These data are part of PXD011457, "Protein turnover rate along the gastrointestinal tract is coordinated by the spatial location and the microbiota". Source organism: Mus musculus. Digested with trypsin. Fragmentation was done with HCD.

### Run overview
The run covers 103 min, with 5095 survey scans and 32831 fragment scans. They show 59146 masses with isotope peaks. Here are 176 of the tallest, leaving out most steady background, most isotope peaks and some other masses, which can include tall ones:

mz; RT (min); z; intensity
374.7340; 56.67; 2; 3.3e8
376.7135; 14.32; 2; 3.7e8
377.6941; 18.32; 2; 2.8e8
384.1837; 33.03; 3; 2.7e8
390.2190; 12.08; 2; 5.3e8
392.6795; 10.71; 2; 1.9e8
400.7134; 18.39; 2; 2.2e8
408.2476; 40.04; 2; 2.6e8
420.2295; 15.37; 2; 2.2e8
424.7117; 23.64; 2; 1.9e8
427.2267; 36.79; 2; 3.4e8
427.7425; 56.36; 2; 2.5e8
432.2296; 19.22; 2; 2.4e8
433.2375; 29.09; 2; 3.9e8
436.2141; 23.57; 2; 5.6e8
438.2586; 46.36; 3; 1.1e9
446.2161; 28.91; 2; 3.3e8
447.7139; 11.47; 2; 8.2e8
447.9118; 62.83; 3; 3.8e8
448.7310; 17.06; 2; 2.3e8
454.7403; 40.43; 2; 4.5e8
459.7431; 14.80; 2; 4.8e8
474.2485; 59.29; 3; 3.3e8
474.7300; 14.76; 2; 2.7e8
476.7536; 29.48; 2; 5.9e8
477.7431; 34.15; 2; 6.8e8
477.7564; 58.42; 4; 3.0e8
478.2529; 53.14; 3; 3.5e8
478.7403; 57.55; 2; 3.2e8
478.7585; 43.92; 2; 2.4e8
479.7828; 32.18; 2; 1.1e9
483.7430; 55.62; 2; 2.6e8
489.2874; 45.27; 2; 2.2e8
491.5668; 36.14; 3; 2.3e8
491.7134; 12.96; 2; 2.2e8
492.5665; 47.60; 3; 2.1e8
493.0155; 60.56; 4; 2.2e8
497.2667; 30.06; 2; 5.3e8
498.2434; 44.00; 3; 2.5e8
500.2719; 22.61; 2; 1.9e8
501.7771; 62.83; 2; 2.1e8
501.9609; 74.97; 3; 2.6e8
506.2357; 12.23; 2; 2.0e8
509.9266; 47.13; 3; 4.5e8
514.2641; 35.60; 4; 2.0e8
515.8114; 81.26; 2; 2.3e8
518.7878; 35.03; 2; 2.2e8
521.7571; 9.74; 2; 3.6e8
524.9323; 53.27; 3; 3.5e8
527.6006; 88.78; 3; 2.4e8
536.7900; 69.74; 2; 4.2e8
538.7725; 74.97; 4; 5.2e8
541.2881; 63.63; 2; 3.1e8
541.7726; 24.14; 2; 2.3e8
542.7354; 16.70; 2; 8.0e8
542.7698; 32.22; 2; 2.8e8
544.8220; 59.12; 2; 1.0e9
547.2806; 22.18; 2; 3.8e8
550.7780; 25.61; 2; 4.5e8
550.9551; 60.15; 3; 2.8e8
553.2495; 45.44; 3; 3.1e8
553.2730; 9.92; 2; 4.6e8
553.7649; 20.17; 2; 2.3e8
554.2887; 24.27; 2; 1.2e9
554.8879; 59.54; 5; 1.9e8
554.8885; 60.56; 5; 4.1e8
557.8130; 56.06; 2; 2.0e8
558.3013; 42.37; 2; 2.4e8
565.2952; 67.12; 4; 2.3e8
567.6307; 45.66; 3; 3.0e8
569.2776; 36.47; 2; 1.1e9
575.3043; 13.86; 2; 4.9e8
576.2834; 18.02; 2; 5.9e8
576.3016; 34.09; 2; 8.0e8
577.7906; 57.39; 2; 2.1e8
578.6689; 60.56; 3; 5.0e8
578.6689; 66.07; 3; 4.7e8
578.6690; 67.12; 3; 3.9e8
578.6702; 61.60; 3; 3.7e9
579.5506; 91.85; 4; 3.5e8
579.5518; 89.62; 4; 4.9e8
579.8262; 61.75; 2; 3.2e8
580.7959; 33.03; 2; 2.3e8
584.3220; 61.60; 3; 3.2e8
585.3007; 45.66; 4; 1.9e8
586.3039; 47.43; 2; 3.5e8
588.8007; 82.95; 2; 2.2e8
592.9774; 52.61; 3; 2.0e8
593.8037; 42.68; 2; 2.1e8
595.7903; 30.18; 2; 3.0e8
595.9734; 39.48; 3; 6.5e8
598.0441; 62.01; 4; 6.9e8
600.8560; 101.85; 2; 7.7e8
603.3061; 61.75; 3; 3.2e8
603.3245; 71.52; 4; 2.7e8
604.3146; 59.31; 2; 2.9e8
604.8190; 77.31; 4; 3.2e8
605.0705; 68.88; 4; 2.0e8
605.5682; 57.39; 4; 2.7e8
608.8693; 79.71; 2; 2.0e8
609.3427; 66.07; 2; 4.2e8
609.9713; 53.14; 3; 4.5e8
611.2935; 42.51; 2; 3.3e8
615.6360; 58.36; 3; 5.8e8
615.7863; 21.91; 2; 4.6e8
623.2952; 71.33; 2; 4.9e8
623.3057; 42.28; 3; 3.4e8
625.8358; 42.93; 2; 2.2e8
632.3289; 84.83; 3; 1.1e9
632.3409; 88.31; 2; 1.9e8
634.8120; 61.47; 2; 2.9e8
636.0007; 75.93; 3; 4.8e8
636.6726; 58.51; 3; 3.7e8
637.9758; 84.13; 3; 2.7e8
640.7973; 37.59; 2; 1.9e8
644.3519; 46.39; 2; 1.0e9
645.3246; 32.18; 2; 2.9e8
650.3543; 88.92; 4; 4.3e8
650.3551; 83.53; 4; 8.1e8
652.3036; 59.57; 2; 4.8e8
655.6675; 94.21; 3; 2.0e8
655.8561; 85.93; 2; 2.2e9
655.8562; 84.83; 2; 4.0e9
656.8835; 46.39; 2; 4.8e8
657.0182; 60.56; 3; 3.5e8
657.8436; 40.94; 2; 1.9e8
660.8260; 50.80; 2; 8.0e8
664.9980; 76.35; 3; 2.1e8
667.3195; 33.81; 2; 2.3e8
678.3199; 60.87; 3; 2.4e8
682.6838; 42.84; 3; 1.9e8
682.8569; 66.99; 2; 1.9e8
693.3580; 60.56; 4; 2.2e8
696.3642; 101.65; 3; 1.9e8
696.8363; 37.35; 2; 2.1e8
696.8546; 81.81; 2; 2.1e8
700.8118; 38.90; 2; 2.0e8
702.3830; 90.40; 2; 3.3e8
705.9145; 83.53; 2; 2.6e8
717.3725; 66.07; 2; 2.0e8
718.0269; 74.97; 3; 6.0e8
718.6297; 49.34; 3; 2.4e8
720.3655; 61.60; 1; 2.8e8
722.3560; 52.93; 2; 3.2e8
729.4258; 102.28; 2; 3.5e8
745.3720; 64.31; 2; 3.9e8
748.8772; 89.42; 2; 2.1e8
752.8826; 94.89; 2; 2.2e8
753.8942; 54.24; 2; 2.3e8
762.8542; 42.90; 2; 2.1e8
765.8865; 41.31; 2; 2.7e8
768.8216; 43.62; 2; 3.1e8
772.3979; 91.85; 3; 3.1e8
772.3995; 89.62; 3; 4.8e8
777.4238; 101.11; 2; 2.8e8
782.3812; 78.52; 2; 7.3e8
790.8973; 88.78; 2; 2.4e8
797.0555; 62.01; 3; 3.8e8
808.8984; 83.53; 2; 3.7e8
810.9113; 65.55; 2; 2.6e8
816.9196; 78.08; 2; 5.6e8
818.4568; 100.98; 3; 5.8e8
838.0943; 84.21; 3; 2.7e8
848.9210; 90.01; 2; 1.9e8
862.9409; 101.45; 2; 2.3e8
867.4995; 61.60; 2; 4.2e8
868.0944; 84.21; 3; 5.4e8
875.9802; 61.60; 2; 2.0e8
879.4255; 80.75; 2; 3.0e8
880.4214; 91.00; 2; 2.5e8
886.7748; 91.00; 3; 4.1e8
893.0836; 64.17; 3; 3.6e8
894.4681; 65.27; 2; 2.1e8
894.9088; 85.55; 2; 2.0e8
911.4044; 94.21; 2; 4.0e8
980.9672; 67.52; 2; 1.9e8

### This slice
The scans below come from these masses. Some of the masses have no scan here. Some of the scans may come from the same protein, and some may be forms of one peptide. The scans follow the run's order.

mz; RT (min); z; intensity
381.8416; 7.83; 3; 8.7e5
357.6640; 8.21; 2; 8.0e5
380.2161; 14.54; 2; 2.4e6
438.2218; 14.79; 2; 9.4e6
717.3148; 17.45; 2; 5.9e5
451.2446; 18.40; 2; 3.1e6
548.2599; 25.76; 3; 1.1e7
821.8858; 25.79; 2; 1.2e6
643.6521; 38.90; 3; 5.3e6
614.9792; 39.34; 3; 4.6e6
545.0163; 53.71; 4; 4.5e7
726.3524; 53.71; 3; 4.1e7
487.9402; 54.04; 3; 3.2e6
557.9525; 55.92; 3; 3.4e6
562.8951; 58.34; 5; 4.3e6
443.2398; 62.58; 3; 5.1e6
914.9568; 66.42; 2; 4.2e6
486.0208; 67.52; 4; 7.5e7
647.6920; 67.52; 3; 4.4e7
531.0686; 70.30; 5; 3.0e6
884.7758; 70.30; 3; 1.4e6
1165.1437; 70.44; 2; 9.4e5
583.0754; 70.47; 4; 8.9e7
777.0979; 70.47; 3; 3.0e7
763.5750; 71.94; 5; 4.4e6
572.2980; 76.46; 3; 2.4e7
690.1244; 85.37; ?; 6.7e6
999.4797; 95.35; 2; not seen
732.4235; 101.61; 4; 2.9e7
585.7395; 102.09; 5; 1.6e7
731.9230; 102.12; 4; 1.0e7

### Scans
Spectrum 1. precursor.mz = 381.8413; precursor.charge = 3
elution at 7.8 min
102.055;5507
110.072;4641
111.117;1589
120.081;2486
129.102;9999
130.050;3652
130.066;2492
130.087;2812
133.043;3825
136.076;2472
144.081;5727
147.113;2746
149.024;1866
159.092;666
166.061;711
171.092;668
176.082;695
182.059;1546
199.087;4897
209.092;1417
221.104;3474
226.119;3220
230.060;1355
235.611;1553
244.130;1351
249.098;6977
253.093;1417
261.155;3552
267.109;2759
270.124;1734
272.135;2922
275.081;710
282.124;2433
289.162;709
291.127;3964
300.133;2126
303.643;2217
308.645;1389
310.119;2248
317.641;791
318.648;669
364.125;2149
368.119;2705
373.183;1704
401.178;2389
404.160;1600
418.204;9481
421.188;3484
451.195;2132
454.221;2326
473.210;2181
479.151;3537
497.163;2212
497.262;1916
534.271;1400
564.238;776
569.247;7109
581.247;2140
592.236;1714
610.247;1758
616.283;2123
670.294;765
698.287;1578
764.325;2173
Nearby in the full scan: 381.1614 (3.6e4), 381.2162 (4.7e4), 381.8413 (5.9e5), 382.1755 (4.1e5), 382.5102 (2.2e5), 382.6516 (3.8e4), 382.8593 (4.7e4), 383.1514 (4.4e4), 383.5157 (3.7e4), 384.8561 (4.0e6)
Fragment assignments: 102.055 -> immonium E | 110.072 -> immonium H | 129.102 -> y1-H2O | 130.087 -> y1-NH3 | 133.043 -> immonium C(cam) | 147.113 -> y1 | 244.130 -> y2-NH3 | 261.155 -> y2 | 404.160 -> y3-NH3 | 421.188 -> y3 | 451.195 -> y7^2 | 534.271 -> y4 | 592.236 -> b5-H2O | 610.247 -> b5 | 764.325 -> y6
Suggested sequence: IEHDDIC(cam)NK
How sure: 0.99
Also possible: none
Protein: Mitogen-activated protein kinase kinase kinase 21 (Map3k21, Q8VDG6)

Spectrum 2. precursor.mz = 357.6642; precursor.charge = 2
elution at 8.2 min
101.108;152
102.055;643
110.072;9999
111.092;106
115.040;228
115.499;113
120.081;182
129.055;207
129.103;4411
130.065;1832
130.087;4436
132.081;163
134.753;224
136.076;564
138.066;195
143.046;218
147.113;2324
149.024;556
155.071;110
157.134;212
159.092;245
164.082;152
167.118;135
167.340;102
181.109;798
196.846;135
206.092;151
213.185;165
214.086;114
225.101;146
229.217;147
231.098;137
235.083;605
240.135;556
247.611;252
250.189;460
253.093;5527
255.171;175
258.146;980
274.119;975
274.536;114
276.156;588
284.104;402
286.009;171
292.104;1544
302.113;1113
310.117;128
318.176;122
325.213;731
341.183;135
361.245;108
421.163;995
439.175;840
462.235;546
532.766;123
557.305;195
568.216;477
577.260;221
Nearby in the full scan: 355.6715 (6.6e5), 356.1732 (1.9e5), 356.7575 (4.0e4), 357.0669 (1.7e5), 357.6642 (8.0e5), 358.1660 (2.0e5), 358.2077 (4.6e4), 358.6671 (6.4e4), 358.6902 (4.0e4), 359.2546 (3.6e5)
Fragment assignments: none made
Suggested sequence: no confident match

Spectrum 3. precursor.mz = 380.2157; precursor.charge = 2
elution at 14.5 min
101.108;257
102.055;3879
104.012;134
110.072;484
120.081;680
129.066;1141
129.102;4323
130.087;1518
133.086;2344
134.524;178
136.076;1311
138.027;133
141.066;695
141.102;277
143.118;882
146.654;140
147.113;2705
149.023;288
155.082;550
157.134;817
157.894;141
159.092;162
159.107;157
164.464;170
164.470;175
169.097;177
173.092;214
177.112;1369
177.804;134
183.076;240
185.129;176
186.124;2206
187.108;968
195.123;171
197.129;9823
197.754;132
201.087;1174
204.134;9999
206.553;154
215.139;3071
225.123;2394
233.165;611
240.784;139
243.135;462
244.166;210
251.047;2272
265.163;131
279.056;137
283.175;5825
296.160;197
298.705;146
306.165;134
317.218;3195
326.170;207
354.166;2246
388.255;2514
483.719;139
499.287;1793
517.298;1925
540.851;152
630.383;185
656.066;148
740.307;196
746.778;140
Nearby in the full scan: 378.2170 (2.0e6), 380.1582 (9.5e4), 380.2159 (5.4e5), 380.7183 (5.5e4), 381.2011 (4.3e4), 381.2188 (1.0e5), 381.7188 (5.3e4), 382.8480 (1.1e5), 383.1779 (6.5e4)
Fragment assignments: 101.108 -> immonium K | 102.055 -> a1 | 129.102 -> y1-H2O | 130.087 -> y1-NH3 | 147.113 -> y1 | 157.134 -> internal AL-CO | 173.092 -> internal EA-CO | 183.076 -> internal EA-H2O | 185.129 -> internal AL | 186.124 -> y2-H2O | 187.108 -> y2-NH3 | 201.087 -> internal EA | 204.134 -> y2 | 215.139 -> a2 | 225.123 -> b2-H2O | 243.135 -> b2 | 317.218 -> y3 | 354.166 -> b3-H2O | 388.255 -> y4 | 499.287 -> y5-H2O | 517.298 -> y5 | 630.383 -> y6
Suggested sequence: ELEALGK
How sure: 0.70
Also possible: EIEAIGK, probability 0.30
Mass alone cannot separate the I and L versions.
Protein: THO complex subunit 7 homolog (Thoc7, Q7TMY4) (or a close relative)

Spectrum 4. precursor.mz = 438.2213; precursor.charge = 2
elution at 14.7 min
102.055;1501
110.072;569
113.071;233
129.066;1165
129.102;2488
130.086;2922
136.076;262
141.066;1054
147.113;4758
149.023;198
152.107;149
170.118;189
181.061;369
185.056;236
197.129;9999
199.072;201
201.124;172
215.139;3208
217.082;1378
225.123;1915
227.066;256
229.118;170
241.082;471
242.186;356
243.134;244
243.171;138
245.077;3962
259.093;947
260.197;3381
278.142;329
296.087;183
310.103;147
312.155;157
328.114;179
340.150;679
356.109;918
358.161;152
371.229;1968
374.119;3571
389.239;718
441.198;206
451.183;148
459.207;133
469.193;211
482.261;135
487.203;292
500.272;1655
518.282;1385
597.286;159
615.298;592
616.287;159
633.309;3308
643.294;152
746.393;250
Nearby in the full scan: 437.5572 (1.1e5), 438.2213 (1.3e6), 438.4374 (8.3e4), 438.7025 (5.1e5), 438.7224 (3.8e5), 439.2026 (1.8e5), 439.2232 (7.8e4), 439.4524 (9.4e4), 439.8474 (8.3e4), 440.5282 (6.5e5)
Fragment assignments: 102.055 -> a1 | 129.102 -> y1-H2O | 130.086 -> y1-NH3 | 147.113 -> y1 | 201.124 -> internal LD-CO | 215.139 -> a2 | 217.082 -> internal DE-CO | 225.123 -> b2-H2O | 227.066 -> internal DE-H2O | 229.118 -> internal LD | 241.082 -> internal EE-H2O | 242.186 -> y2-H2O | 243.134 -> b2 | 243.171 -> y2-NH3 | 245.077 -> internal DE | 259.093 -> internal EE | 260.197 -> y2 | 340.150 -> b3-H2O | 356.109 -> internal DEE-H2O | 358.161 -> b3 | 371.229 -> y3-H2O | 374.119 -> internal DEE | 389.239 -> y3 | 459.207 -> a4 | 469.193 -> b4-H2O | 487.203 -> b4 | 500.272 -> y4-H2O | 518.282 -> y4 | 615.298 -> y5-H2O | 616.287 -> y5-NH3 | 633.309 -> y5 | 746.393 -> y6
Suggested sequence: ELDEEIK
How sure: 0.95
Also possible: none
Protein: N-myc-interactor (Nmi, O35309)

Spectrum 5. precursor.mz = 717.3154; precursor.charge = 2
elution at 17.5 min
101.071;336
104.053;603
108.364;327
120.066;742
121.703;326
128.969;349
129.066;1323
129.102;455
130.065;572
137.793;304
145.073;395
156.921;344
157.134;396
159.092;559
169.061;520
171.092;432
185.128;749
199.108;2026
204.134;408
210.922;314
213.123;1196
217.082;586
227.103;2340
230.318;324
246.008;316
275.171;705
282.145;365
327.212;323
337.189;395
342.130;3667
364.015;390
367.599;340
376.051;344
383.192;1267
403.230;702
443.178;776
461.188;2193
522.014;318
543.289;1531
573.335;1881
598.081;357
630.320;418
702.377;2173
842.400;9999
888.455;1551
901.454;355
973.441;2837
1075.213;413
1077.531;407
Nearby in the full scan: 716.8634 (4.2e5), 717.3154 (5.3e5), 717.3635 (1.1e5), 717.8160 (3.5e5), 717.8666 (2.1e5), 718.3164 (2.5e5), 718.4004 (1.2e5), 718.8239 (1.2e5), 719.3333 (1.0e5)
Fragment assignments: 104.053 -> immonium M | 120.066 -> y1 | 199.108 -> internal PE-CO | 217.082 -> y2-H2O | 227.103 -> internal PE | 327.212 -> b3 | 342.130 -> internal PED | 443.178 -> y4-H2O | 461.188 -> y4 | 543.289 -> b5 | 630.320 -> b6 | 842.400 -> b8 | 973.441 -> b9
Suggested sequence: VARTDSPDMPEDT
How sure: 0.99
Also possible: none
Protein: DET1- and DDB1-associated protein 1 (Dda1, Q9D9Z5)

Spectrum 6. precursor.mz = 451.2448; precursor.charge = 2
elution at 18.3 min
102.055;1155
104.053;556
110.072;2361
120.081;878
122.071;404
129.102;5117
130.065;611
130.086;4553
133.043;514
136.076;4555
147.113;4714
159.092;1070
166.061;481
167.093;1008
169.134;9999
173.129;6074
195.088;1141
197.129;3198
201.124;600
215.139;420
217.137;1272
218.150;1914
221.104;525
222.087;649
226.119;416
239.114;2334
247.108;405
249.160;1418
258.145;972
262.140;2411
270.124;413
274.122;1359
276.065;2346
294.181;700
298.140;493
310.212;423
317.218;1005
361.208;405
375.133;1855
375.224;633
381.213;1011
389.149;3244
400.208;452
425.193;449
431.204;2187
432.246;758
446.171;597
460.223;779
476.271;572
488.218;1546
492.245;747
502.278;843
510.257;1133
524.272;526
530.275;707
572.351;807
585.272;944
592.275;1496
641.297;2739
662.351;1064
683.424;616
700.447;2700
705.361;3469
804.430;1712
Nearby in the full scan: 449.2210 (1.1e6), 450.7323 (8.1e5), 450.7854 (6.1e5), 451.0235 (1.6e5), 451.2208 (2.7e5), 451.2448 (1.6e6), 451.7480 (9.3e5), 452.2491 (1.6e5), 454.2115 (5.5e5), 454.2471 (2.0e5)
Fragment assignments: 129.102 -> y1-H2O | 130.086 -> y1-NH3 | 133.043 -> immonium C(cam) | 147.113 -> y1 | 169.134 -> a2 | 197.129 -> b2 | 201.124 -> y2-NH3 | 218.150 -> y2 | 310.212 -> b3 | 317.218 -> y3 | 375.133 -> internal C(cam)DV | 389.149 -> internal LC(cam)D | 432.246 -> y4 | 446.171 -> internal C(cam)DVA | 488.218 -> internal VLC(cam)D | 585.272 -> b5 | 592.275 -> y5 | 705.361 -> y6 | 804.430 -> y7
Suggested sequence: PVLC(cam)DVAK
How sure: 0.99
Also possible: none
Protein: Aldo-keto reductase family 1 member C13 (Akr1c13, Q8VC28)

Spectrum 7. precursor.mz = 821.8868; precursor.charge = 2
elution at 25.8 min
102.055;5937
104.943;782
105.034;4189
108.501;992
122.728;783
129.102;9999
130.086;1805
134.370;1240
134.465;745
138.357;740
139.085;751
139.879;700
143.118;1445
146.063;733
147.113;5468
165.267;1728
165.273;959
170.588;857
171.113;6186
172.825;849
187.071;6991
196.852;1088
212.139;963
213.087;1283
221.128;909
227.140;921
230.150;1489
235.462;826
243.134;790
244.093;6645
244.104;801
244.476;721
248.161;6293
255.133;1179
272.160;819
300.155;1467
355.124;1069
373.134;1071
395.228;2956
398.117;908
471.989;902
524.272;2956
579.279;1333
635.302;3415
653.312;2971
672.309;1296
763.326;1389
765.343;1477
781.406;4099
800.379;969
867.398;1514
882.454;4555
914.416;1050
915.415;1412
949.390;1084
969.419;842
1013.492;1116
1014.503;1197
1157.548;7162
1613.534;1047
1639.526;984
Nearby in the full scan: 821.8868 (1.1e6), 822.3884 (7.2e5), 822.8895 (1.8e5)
Fragment assignments: 102.055 -> immonium E | 129.102 -> y1-H2O | 130.086 -> y1-NH3 | 143.118 -> a2 | 147.113 -> y1 | 171.113 -> b2 | 187.071 -> internal GE | 230.150 -> y2-H2O | 244.093 -> internal GEG | 248.161 -> y2 | 272.160 -> a3 | 300.155 -> b3 | 373.134 -> internal GEGE | 395.228 -> y3 | 524.272 -> y4 | 579.279 -> y10^2 | 635.302 -> y5-H2O | 653.312 -> y5 | 672.309 -> y12^2 | 765.343 -> y14^2 | 781.406 -> y6 | 882.454 -> y7 | 1013.492 -> y8 | 1014.503 -> y8 iso1 | 1157.548 -> y10
Suggested sequence: LGEGEGSMTKEEFTK
How sure: 0.99
Also possible: none
Protein: Sorting nexin-6 (Snx6, Q6P8X1)

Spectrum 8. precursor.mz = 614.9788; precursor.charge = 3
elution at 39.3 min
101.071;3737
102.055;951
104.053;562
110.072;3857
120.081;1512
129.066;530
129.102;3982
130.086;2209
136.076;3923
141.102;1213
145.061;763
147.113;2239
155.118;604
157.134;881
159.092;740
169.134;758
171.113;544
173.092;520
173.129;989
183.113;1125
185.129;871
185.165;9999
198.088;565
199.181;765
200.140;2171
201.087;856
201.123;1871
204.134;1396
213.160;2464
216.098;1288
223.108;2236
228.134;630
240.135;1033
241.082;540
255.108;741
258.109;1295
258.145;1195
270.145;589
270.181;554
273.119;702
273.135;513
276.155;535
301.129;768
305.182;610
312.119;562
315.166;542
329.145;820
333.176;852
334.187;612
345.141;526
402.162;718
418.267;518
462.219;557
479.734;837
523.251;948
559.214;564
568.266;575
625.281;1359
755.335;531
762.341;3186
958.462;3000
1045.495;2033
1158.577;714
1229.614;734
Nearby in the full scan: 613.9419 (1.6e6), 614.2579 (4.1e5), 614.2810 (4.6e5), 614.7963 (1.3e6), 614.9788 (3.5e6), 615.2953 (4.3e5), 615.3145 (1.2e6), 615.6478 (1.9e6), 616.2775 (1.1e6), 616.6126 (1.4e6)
Fragment assignments: 101.071 -> immonium Q | 102.055 -> immonium E | 110.072 -> immonium H | 129.102 -> y1-H2O | 130.086 -> y1-NH3 | 136.076 -> immonium Y | 145.061 -> internal GS | 147.113 -> y1 | 157.134 -> internal AL-CO | 171.113 -> internal LG | 173.092 -> internal EA-CO | 173.129 -> internal LS-CO | 183.113 -> internal LS-H2O | 185.129 -> internal AL | 185.165 -> a2 | 198.088 -> internal SQ-H2O | 201.087 -> internal EA | 201.123 -> internal LS | 213.160 -> b2 | 216.098 -> internal SQ | 240.135 -> internal LGS-H2O | 255.108 -> internal GSQ-H2O | 258.109 -> internal QE | 258.145 -> internal LGS | 270.181 -> b3 | 273.119 -> internal GSQ | 273.135 -> internal HY-CO | 301.129 -> internal HY | 315.166 -> y2-H2O | 329.145 -> internal QEA | 333.176 -> y2 | 334.187 -> internal PVH | 345.141 -> internal SQE | 402.162 -> internal GSQE | 462.219 -> y3 | 479.734 -> y7^2 | 523.251 -> y8^2 | 625.281 -> y4 | 762.341 -> y5 | 958.462 -> y7 | 1045.495 -> y8 | 1158.577 -> y9 | 1229.614 -> y10
Suggested sequence: VLGSQEALSPVHYEE(cam)K
How sure: 0.40
Also possible: VLGSQEALSPVHYE(cam)EK, probability 0.30; none of these, probability 0.30
These differ only in where the modification sits.
Protein: Amine oxidase [flavin-containing] A (Maoa, Q64133), if the peptide is right

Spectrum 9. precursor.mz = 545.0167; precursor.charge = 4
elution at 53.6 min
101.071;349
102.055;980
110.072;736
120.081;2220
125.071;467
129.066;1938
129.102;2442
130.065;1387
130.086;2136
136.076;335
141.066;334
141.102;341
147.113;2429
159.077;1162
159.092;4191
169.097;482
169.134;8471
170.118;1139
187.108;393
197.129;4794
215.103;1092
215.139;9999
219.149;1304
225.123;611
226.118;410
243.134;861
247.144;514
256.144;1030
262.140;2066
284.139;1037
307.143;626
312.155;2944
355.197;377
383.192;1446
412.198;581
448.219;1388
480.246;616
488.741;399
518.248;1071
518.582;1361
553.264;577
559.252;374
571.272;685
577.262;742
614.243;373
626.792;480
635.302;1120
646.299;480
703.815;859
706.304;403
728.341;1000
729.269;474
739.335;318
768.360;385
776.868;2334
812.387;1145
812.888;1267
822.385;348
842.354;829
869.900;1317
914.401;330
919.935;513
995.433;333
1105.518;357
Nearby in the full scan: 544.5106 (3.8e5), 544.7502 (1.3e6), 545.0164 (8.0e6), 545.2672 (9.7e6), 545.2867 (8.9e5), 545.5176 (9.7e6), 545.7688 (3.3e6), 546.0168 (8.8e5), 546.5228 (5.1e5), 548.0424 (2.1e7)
Fragment assignments: 101.071 -> immonium Q | 102.055 -> a1 | 110.072 -> immonium H | 129.102 -> y1-H2O | 130.086 -> y1-NH3 | 141.102 -> internal AP-CO | 147.113 -> y1 | 159.092 -> immonium W | 169.097 -> internal AP | 169.134 -> internal PV-CO | 187.108 -> internal VD-CO | 197.129 -> internal PV | 215.103 -> internal VD | 215.139 -> a2 | 225.123 -> b2-H2O | 243.134 -> b2 | 256.144 -> internal PW-CO | 262.140 -> y2 | 284.139 -> internal PW | 312.155 -> internal PVD | 383.192 -> internal PVDA | 412.198 -> internal PWQ | 448.219 -> y3 | 480.246 -> internal PVDAP | 518.248 -> y12^3 | 518.582 -> y12^3 iso1 | 559.252 -> y4-H2O | 571.272 -> y9^2 | 577.262 -> y4 | 626.792 -> y10-NH3^2 | 635.302 -> y10^2 | 706.304 -> y5 | 728.341 -> y11^2 | 768.360 -> y12-NH3^2 | 776.868 -> y12^2 | 812.387 -> y13^2 | 812.888 -> y13^2 iso1 | 869.900 -> y14^2 | 914.401 -> y7
Suggested sequence: EIPVDAPWQARHAEEWDK
How sure: 0.99
Also possible: none
Protein: Amine oxidase [flavin-containing] A (Maoa, Q64133)

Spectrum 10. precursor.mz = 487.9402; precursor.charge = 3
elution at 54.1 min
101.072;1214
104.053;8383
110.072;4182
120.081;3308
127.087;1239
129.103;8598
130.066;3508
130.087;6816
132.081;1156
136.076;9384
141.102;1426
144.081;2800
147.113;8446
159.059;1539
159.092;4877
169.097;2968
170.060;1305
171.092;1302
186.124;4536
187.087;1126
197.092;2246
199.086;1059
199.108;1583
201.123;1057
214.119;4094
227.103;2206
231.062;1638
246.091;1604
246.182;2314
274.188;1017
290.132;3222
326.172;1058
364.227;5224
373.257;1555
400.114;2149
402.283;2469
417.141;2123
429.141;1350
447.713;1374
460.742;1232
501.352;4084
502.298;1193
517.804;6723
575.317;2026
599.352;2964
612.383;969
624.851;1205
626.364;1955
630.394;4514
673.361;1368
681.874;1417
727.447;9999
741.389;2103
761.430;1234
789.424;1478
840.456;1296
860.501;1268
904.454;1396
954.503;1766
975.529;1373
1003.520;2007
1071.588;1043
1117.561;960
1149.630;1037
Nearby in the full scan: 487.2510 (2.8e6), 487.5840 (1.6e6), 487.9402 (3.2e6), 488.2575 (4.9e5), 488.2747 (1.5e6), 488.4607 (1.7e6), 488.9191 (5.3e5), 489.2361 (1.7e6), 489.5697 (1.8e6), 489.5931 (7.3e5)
Fragment assignments: 101.072 -> immonium Q | 129.103 -> y1-H2O | 130.087 -> y1-NH3 | 136.076 -> immonium Y | 147.113 -> y1 | 186.124 -> a2 | 197.092 -> b2-NH3 | 214.119 -> b2 | 246.182 -> y2 | 517.804 -> y8^2 | 575.317 -> y9^2 | 624.851 -> y10^2 | 673.361 -> y11-NH3^2 | 681.874 -> y11^2 | 1149.630 -> y9
Suggested sequence: VNVN(deam)ERLVQYVK
How sure: 0.98
Also possible: none
Protein: Amine oxidase [flavin-containing] A (Maoa, Q64133)

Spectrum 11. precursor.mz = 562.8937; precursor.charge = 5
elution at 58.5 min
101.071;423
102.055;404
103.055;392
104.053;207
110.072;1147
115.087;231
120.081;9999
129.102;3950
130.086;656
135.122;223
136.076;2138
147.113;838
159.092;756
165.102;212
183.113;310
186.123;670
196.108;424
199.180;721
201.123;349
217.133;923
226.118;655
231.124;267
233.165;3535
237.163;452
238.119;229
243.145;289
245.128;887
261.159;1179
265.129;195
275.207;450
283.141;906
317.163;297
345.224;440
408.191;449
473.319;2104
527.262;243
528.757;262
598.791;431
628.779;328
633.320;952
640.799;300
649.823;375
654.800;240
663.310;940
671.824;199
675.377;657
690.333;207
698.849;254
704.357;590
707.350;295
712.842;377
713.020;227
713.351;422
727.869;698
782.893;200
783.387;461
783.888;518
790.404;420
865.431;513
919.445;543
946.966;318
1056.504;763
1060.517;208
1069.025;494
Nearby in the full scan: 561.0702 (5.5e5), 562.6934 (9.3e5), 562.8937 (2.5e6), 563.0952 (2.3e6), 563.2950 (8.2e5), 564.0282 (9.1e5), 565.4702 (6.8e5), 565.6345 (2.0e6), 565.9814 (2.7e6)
Fragment assignments: 101.071 -> immonium Q | 102.055 -> immonium E | 110.072 -> immonium H | 120.081 -> immonium F | 129.102 -> y1-H2O | 130.086 -> y1-NH3 | 136.076 -> immonium Y | 147.113 -> y1 | 186.123 -> y2-H2O | 217.133 -> internal PF-CO | 233.165 -> a2 | 237.163 -> y4^2 | 243.145 -> internal NK | 245.128 -> internal PF | 261.159 -> b2 | 408.191 -> internal PFY | 473.319 -> y4 | 528.757 -> y9^2 | 649.823 -> y11^2 | 675.377 -> y6 | 713.020 -> y18^3 | 713.351 -> y18^3 iso1 | 727.869 -> y13^2 | 782.893 -> y14-H2O^2 | 783.387 -> y14-NH3^2 | 783.888 -> y14-NH3^2 iso1 | 790.404 -> y7 | 865.431 -> y15^2 | 919.445 -> y8 | 946.966 -> y16^2 | 1056.504 -> y9 | 1060.517 -> y18-NH3^2 | 1069.025 -> y18^2
Suggested sequence: FLINGKPFYFQGVNKHEDSDIRGK isolated at M+1
How sure: 0.60
Also possible: FLIN(deam)GKPFYFQGVNKHEDSDIRGK, probability 0.35
Either deamidation, or the instrument picked a heavier isotope.
Protein: Beta-glucuronidase (Gusb, P12265)

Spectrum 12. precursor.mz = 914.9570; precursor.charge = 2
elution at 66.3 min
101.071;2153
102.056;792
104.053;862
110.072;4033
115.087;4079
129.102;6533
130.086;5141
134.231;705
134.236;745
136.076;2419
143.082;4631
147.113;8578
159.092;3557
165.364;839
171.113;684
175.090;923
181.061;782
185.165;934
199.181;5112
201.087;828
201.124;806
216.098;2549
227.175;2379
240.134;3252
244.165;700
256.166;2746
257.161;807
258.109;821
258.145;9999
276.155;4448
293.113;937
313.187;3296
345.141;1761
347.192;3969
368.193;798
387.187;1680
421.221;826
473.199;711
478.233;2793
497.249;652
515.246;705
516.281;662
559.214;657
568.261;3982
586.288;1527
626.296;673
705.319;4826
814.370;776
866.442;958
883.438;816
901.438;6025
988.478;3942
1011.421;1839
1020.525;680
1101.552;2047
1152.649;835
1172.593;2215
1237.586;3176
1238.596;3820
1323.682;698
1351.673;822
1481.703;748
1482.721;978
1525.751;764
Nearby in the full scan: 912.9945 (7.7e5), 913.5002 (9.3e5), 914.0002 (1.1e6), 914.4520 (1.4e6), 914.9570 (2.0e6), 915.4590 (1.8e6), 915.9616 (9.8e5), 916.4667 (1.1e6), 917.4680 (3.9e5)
Fragment assignments: 101.071 -> immonium Q | 102.056 -> immonium E | 110.072 -> immonium H | 115.087 -> a1 | 129.102 -> y1-H2O | 130.086 -> y1-NH3 | 136.076 -> immonium Y | 143.082 -> b1 | 147.113 -> y1 | 171.113 -> internal LG | 201.087 -> internal EA | 201.124 -> internal LS | 216.098 -> internal SQ | 256.166 -> b2 | 258.109 -> internal QE | 258.145 -> y2-H2O | 276.155 -> y2 | 293.113 -> internal YE | 313.187 -> b3 | 345.141 -> internal SQE | 387.187 -> y3-H2O | 421.221 -> internal SPVH | 497.249 -> internal PVHY | 559.214 -> internal HYEE | 568.261 -> y4 | 626.296 -> internal PVHYE | 705.319 -> y5 | 883.438 -> y7-H2O | 901.438 -> y7 | 988.478 -> y8 | 1101.552 -> y9 | 1172.593 -> y10
Suggested sequence: (carb)-VLGSQEALSPVHYEEK
How sure: 0.90
Also possible: none
Protein: Amine oxidase [flavin-containing] A (Maoa, Q64133)

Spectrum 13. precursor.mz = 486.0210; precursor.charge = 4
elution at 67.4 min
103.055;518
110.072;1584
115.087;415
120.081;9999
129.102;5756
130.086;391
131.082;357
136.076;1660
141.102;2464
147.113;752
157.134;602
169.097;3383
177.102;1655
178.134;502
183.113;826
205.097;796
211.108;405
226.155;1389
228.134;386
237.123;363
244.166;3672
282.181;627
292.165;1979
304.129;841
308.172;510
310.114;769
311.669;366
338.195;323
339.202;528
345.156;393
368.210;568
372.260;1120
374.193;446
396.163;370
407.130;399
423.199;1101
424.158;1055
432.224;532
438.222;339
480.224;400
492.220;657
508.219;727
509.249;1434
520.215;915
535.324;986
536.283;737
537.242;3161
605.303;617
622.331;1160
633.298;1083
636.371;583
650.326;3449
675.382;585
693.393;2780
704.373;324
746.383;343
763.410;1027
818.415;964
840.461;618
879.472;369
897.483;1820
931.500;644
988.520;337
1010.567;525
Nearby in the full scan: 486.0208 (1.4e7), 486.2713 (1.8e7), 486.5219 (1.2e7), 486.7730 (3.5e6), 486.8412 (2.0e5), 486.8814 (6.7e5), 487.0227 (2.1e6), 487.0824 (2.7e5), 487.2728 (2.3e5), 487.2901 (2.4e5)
Fragment assignments: 110.072 -> immonium H | 120.081 -> immonium F | 129.102 -> y1-H2O | 130.086 -> y1-NH3 | 136.076 -> immonium Y | 141.102 -> internal PA-CO | 147.113 -> y1 | 169.097 -> internal PA | 177.102 -> internal GF-CO | 205.097 -> internal GF | 211.108 -> b2-NH3 | 226.155 -> y2-H2O | 228.134 -> b2 | 244.166 -> y2 | 282.181 -> internal IPA | 292.165 -> internal YK | 308.172 -> internal GHL | 310.114 -> internal DGH | 338.195 -> y6-H2O^2 | 339.202 -> internal PALG | 372.260 -> y3 | 423.199 -> internal DGHL | 424.158 -> internal NDGH | 509.249 -> a5 | 520.215 -> b5-NH3 | 535.324 -> y4 | 537.242 -> b5 | 622.331 -> a6 | 633.298 -> b6-NH3 | 636.371 -> y5 | 650.326 -> b6 | 675.382 -> y6-H2O | 693.393 -> y6 | 746.383 -> b7-NH3 | 763.410 -> b7 | 840.461 -> y7 | 879.472 -> y8-H2O | 897.483 -> y8 | 931.500 -> b9 | 1010.567 -> y9
Suggested sequence: LNDGHLIPALGFGTYKPK
How sure: 0.99
Also possible: none
Protein: Aldo-keto reductase family 1 member C13 (Akr1c13, Q8VC28)

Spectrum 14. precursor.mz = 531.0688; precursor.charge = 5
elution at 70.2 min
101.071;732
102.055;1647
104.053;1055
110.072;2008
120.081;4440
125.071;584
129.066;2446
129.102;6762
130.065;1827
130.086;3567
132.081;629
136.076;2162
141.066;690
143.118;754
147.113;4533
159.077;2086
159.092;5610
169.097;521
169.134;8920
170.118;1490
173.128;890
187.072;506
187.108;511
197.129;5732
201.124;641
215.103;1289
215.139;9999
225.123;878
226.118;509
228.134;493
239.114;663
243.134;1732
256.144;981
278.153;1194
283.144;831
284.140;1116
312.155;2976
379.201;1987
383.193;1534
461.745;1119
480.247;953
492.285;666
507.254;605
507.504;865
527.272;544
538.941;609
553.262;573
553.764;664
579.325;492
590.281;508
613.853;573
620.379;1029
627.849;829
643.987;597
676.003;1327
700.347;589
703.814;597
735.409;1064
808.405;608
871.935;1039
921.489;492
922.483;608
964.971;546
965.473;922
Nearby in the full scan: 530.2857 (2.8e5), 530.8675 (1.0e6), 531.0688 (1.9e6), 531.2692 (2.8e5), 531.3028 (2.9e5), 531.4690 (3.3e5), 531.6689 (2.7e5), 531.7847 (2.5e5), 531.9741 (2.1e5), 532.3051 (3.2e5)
Fragment assignments: 101.071 -> immonium Q | 102.055 -> a1 | 104.053 -> immonium M | 110.072 -> immonium H | 129.102 -> y1-H2O | 130.086 -> y1-NH3 | 147.113 -> y1 | 159.092 -> immonium W | 215.139 -> a2 | 225.123 -> b2-H2O | 243.134 -> b2 | 278.153 -> y2 | 312.155 -> internal PVD | 379.201 -> y3 | 383.193 -> internal PVDA | 480.247 -> internal PVDAP | 492.285 -> y4 | 538.941 -> y13^3 | 620.379 -> y5 | 676.003 -> y16^3 | 735.409 -> y6 | 871.935 -> y14^2 | 921.489 -> y7 | 964.971 -> y15^2 | 965.473 -> y15^2 iso1
Suggested sequence: EIPVDAPWQARHAEEWDKITMK isolated at M+1
How sure: 0.99
Also possible: none
Protein: Amine oxidase [flavin-containing] A (Maoa, Q64133)

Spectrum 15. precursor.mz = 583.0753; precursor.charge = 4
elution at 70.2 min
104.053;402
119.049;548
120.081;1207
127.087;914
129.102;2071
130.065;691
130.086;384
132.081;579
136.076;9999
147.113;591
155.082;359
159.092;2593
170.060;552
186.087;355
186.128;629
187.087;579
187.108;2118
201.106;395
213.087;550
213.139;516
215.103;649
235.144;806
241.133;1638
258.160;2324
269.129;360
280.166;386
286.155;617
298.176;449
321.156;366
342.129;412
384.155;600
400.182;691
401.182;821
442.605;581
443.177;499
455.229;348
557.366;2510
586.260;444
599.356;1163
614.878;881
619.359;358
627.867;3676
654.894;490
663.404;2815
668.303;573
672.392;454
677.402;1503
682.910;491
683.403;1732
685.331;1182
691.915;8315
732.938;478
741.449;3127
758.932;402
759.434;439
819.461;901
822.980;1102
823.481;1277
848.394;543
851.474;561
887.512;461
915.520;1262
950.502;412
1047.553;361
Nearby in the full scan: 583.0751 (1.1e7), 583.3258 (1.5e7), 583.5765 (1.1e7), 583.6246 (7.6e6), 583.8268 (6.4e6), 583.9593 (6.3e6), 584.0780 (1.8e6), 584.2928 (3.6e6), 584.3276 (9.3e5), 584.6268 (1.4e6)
Fragment assignments: 127.087 -> internal GP-CO | 129.102 -> y1-H2O | 130.086 -> y1-NH3 | 136.076 -> immonium Y | 147.113 -> y1 | 155.082 -> internal GP | 159.092 -> immonium W | 186.087 -> internal GGA | 187.108 -> internal VD-CO | 215.103 -> internal VD | 258.160 -> a2 | 286.155 -> b2 | 401.182 -> b3 | 442.605 -> y11^3 | 614.878 -> y10^2 | 654.894 -> y11-NH3^2 | 663.404 -> y11^2 | 682.910 -> y12-H2O^2 | 683.403 -> y12-NH3^2 | 685.331 -> b7 | 691.915 -> y12^2 | 732.938 -> y13-NH3^2 | 741.449 -> y13^2 | 822.980 -> y14^2 | 823.481 -> y14^2 iso1 | 848.394 -> b8 | 915.520 -> y17^2
Suggested sequence: WVDVGGAYVGPTQNRILRLSK
How sure: 0.90
Also possible: none
Protein: Amine oxidase [flavin-containing] A (Maoa, Q64133)
Likely also present: MKPDETPMFDPSLLK (3+), giving 557.366 -> y5 | 672.392 -> y6 | 819.461 -> y7 | 950.502 -> y8 | 1047.553 -> y9

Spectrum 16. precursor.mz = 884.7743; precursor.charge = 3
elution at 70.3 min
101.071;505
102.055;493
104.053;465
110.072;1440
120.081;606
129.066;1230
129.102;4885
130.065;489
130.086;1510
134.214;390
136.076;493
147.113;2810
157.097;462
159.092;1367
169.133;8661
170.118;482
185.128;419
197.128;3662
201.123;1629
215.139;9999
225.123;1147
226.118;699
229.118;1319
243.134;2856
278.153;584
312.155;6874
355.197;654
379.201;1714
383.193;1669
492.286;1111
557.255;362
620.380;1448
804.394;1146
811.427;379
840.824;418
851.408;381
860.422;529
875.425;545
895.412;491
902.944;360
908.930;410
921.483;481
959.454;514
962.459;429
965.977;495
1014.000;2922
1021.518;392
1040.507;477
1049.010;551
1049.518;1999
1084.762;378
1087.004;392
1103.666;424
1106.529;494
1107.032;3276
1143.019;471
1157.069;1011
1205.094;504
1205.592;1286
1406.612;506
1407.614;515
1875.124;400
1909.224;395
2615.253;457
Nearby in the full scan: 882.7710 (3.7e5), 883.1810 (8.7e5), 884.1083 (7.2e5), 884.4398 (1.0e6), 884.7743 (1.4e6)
Fragment assignments: 102.055 -> a1 | 104.053 -> immonium M | 110.072 -> immonium H | 129.102 -> y1-H2O | 130.086 -> y1-NH3 | 147.113 -> y1 | 159.092 -> immonium W | 169.133 -> internal PV-CO | 197.128 -> internal PV | 215.139 -> a2 | 225.123 -> b2-H2O | 243.134 -> b2 | 278.153 -> y2 | 312.155 -> internal PVD | 379.201 -> y3 | 383.193 -> internal PVDA | 492.286 -> y4 | 620.380 -> y5 | 921.483 -> y7 | 1014.000 -> y16^2 | 1040.507 -> y17-H2O^2 | 1049.518 -> y17^2 | 1107.032 -> y18^2 | 1205.094 -> y20^2 | 1205.592 -> y20^2 iso1
Suggested sequence: EIPVDAPWQ(deam)ARHAEEWDKITMK isolated at M+1
How sure: 0.85
Also possible: none of these, probability 0.15
Protein: Amine oxidase [flavin-containing] A (Maoa, Q64133)

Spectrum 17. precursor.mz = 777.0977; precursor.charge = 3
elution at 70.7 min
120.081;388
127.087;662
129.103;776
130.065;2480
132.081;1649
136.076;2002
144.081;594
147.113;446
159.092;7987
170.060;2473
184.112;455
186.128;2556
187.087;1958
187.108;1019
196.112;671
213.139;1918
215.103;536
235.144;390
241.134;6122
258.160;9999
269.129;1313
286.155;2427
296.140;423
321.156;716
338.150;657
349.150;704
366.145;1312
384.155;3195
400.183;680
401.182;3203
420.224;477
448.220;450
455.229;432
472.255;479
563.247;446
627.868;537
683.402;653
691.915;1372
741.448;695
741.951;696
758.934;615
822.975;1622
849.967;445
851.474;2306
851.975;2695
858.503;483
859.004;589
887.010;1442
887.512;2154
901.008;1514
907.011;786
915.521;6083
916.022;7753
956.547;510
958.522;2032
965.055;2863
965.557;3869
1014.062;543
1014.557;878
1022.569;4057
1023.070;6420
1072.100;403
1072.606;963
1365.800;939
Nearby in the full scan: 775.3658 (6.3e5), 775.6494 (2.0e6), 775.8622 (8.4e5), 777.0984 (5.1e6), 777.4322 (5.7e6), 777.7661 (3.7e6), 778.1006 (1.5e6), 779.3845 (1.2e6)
Same neutral mass as scan 15, in a different charge state and at about the same time. Shared peaks include that scan's b2, b3, y1, y12^2, y13^2, y14^2 and y17^2.
Fragment assignments: 129.103 -> y1-H2O | 136.076 -> immonium Y | 147.113 -> y1 | 159.092 -> immonium W | 187.108 -> internal VD-CO | 215.103 -> internal VD | 258.160 -> a2 | 286.155 -> b2 | 349.150 -> internal GGAY | 401.182 -> b3 | 683.402 -> y12-NH3^2 | 691.915 -> y12^2 | 741.448 -> y13^2 | 741.951 -> y13^2 iso1 | 822.975 -> y14^2 | 858.503 -> y15^2 | 859.004 -> y15^2 iso1 | 887.010 -> y16^2 | 887.512 -> y16^2 iso1 | 907.011 -> y17-NH3^2 | 915.521 -> y17^2 | 916.022 -> y17^2 iso1 | 956.547 -> y18-NH3^2 | 965.055 -> y18^2 | 965.557 -> y18^2 iso1 | 1014.062 -> y19-NH3^2 | 1014.557 -> y19-NH3^2 iso1 | 1022.569 -> y19^2 | 1023.070 -> y19^2 iso1 | 1072.100 -> y20^2 | 1072.606 -> y20^2 iso1 | 1365.800 -> y12-NH3
Suggested sequence: WVDVGGAYVGPTQNRILRLSK
How sure: 0.99
Also possible: none
Protein: Amine oxidase [flavin-containing] A (Maoa, Q64133)

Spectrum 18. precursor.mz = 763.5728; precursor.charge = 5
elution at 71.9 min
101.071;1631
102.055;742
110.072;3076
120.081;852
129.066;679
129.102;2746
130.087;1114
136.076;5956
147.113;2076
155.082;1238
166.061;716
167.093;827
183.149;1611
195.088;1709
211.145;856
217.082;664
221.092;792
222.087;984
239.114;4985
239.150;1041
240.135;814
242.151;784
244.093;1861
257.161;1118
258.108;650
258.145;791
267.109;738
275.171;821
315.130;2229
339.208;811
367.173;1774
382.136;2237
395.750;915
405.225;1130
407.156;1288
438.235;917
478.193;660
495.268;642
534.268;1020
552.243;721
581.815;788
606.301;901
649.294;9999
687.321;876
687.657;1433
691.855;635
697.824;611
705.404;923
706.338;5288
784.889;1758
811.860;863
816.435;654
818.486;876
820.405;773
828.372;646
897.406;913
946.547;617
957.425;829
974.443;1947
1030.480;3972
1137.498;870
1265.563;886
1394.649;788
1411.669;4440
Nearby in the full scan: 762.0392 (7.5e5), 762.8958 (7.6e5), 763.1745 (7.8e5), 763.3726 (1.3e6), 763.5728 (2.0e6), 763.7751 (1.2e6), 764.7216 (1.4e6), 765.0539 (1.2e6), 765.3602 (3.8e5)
Fragment assignments: 101.071 -> immonium Q | 102.055 -> immonium E | 110.072 -> immonium H | 120.081 -> immonium F | 129.066 -> internal GA | 129.102 -> y1-H2O | 130.087 -> y1-NH3 | 136.076 -> immonium Y | 147.113 -> y1 | 155.082 -> internal PG | 183.149 -> internal PI-CO | 211.145 -> internal PI | 217.082 -> internal SE | 221.092 -> internal YG | 239.114 -> b2 | 242.151 -> internal IQ | 244.093 -> internal GAD | 257.161 -> y2-H2O | 258.108 -> internal ADA | 258.145 -> y2-NH3 | 267.109 -> internal HE | 275.171 -> y2 | 315.130 -> internal GADA | 367.173 -> b3 | 382.136 -> internal HED | 405.225 -> internal PGIH | 407.156 -> internal YGAD | 438.235 -> y3 | 495.268 -> b4 | 534.268 -> internal PGIHE | 581.815 -> b10^2 | 649.294 -> y10-NH3^2 | 687.321 -> y17^3 | 687.657 -> y17^3 iso1 | 691.855 -> b12^2 | 697.824 -> y11-NH3^2 | 705.404 -> b6 | 706.338 -> y11^2 | 784.889 -> b14^2 | 818.486 -> b7 | 820.405 -> b15^2 | 828.372 -> y13^2 | 946.547 -> b8 | 1030.480 -> y17^2 | 1394.649 -> y11-NH3 | 1411.669 -> y11
Suggested sequence: THQKPIIQSEYGADAIPGIHEDPPRMFSEEYQK isolated at M+2
How sure: 0.99
Also possible: none
Protein: Beta-glucuronidase (Gusb, P12265)

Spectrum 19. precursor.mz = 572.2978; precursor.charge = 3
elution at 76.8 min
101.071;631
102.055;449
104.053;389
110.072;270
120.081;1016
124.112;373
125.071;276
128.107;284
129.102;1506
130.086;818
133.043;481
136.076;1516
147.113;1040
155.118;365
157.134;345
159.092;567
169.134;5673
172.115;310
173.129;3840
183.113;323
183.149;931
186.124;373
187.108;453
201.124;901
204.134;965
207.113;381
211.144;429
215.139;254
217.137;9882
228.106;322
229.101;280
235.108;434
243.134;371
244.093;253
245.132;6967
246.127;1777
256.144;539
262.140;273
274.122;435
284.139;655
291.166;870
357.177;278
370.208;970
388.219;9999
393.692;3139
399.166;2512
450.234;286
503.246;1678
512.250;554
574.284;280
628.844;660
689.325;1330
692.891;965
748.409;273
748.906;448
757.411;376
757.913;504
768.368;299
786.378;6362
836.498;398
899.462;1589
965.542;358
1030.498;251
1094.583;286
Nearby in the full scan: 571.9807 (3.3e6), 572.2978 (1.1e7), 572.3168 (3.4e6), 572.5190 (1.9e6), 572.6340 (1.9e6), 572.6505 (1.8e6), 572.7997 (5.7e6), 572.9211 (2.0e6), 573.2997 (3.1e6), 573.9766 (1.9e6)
Fragment assignments: 102.055 -> immonium E | 129.102 -> y1-H2O | 130.086 -> y1-NH3 | 133.043 -> a1 | 136.076 -> immonium Y | 147.113 -> y1 | 246.127 -> a2 | 274.122 -> b2 | 836.498 -> y7 | 965.542 -> y8 | 1094.583 -> y9
Suggested sequence: C(cam)LYALEEGIVRYTK
How sure: 0.90
Also possible: none
Protein: Large ribosomal subunit protein bL27m (Mrpl27, Q99N92)

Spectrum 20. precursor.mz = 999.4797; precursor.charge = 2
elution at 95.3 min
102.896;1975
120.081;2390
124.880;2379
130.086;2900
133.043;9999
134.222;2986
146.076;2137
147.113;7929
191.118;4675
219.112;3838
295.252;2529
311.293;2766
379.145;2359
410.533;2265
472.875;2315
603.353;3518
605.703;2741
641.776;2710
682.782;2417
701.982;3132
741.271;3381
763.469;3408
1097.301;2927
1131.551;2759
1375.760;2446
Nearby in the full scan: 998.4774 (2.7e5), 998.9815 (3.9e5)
Fragment assignments: none made
Suggested sequence: no confident match

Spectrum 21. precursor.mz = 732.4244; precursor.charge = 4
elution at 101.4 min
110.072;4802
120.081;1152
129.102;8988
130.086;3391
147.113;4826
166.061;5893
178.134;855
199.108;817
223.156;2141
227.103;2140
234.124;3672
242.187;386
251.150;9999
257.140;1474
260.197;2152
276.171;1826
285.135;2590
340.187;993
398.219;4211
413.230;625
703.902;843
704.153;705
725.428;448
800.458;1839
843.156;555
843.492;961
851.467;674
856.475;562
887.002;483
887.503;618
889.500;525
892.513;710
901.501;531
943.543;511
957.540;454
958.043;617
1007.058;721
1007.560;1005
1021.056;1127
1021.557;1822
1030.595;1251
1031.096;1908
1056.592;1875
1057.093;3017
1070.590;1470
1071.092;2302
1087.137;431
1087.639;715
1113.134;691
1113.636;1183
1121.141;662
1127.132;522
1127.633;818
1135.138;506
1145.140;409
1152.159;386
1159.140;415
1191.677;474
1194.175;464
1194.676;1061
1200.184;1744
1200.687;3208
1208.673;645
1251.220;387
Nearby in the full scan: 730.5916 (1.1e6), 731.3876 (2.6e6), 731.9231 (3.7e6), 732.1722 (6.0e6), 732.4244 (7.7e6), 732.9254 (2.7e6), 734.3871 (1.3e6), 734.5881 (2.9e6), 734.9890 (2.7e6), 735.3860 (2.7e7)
Fragment assignments: 110.072 -> immonium H | 120.081 -> immonium F | 129.102 -> y1-H2O | 130.086 -> y1-NH3 | 147.113 -> y1 | 223.156 -> a2 | 242.187 -> y2-H2O | 251.150 -> b2 | 260.197 -> y2 | 340.187 -> internal PEL | 398.219 -> b3 | 413.230 -> internal HFK | 725.428 -> y13-NH3^2 | 800.458 -> y21^3 | 843.156 -> y22^3 | 843.492 -> y22^3 iso1 | 1030.595 -> y18^2 | 1031.096 -> y18^2 iso1 | 1087.137 -> y19^2 | 1087.639 -> y19^2 iso1 | 1191.677 -> y21-NH3^2 | 1200.184 -> y21^2 | 1200.687 -> y21^2 iso1
Suggested sequence: IHFKPELPPERNQLIQRLPMGAVIK isolated at M+2
How sure: 0.90
Also possible: none
Protein: Amine oxidase [flavin-containing] A (Maoa, Q64133)

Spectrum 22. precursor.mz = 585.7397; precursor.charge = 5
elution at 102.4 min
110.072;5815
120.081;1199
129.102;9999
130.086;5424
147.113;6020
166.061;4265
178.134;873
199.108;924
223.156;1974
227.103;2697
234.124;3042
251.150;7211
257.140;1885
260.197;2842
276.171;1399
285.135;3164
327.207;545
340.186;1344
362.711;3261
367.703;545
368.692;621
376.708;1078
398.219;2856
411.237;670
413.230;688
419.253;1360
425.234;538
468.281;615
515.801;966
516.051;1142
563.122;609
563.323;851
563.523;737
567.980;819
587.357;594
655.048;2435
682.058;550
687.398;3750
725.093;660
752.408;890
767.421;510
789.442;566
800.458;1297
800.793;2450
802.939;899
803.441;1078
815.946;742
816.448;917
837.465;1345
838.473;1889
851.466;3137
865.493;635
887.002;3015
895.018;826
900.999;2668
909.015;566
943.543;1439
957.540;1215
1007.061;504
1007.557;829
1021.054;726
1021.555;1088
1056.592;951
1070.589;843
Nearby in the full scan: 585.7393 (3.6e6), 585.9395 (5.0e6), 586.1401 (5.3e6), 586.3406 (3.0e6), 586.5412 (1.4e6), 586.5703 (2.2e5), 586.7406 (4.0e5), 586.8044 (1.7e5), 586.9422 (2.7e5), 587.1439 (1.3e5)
Fragment assignments: 110.072 -> immonium H | 120.081 -> immonium F | 129.102 -> y1-H2O | 130.086 -> y1-NH3 | 147.113 -> y1 | 223.156 -> a2 | 251.150 -> b2 | 260.197 -> y2 | 340.186 -> internal PEL | 367.703 -> b6-H2O^2 | 376.708 -> b6^2 | 398.219 -> b3 | 413.230 -> internal HFK | 468.281 -> internal KPEL | 563.122 -> y24^5 | 563.323 -> y24^5 iso1 | 563.523 -> y24^5 iso2 | 655.048 -> y17^3 | 687.398 -> y18^3 | 725.093 -> y19^3 | 752.408 -> b6 | 800.458 -> y21^3 | 800.793 -> y21^3 iso1 | 865.493 -> b7
Suggested sequence: IHFKPELPPERNQLIQRLPMGAVIK
How sure: 0.90
Also possible: none
Protein: Amine oxidase [flavin-containing] A (Maoa, Q64133)

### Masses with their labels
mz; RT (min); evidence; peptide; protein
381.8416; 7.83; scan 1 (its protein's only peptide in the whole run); IEHDDIC(cam)NK; Map3k21 (rests on one peptide)
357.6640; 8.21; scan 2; unknown; -
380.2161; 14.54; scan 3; ELEALGK (I or L uncertain); Thoc7 (or a close relative)
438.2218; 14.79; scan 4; ELDEEIK; Nmi
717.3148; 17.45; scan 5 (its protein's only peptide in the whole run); VARTDSPDMPEDT; Dda1 (rests on one peptide)
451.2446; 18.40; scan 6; PVLC(cam)DVAK; Akr1c13
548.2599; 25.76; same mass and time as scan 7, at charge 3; LGEGEGSMTKEEFTK; Snx6
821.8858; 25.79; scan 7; LGEGEGSMTKEEFTK; Snx6
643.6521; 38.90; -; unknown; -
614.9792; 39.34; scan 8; VLGSQEALSPVHYEE(cam)K (only a guess); Maoa, if the peptide is right
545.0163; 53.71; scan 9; EIPVDAPWQARHAEEWDK; Maoa
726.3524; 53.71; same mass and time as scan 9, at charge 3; EIPVDAPWQARHAEEWDK; Maoa
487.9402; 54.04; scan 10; VNVN(deam)ERLVQYVK; Maoa
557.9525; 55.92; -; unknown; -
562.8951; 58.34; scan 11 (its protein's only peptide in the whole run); FLINGKPFYFQGVNKHEDSDIRGK isolated at M+1 (uncertain); Gusb (rests on one peptide)
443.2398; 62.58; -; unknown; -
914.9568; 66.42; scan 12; (carb)-VLGSQEALSPVHYEEK; Maoa
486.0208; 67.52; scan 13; LNDGHLIPALGFGTYKPK; Akr1c13
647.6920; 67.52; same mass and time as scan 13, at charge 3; LNDGHLIPALGFGTYKPK; Akr1c13
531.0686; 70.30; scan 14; EIPVDAPWQARHAEEWDKITMK isolated at M+1; Maoa
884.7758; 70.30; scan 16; EIPVDAPWQ(deam)ARHAEEWDKITMK isolated at M+1; Maoa
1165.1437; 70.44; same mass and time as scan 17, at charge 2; WVDVGGAYVGPTQNRILRLSK; Maoa
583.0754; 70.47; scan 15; WVDVGGAYVGPTQNRILRLSK; Maoa
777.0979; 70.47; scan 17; WVDVGGAYVGPTQNRILRLSK; Maoa
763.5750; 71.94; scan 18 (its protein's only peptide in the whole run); THQKPIIQSEYGADAIPGIHEDPPRMFSEEYQK isolated at M+2; Gusb (rests on one peptide)
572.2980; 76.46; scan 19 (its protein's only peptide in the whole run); C(cam)LYALEEGIVRYTK; Mrpl27 (rests on one peptide)
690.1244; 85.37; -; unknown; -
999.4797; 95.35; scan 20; unknown; -
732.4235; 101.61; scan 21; IHFKPELPPERNQLIQRLPMGAVIK isolated at M+2; Maoa
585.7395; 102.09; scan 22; IHFKPELPPERNQLIQRLPMGAVIK; Maoa
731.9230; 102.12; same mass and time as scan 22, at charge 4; IHFKPELPPERNQLIQRLPMGAVIK; Maoa

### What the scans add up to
- Scans 6 and 13: 2 peptides of Aldo-keto reductase family 1 member C13 (Akr1c13, Q8VC28). These scans cover residues 10-27 and 239-246 of its 323 residues.
- Scans 9, 10, 12, 14, 15, 16, 17, 21 and 22: 6 peptides of Amine oxidase [flavin-containing] A (Maoa, Q64133). These scans cover residues 62-82, 91-102, 137-158, 281-305 and 380-395 of its 526 residues. Scan 8 may belong here too.
- Scans 11 and 18: 2 peptides of Beta-glucuronidase (Gusb, P12265). These scans cover residues 332-355 and 527-559 of its 648 residues.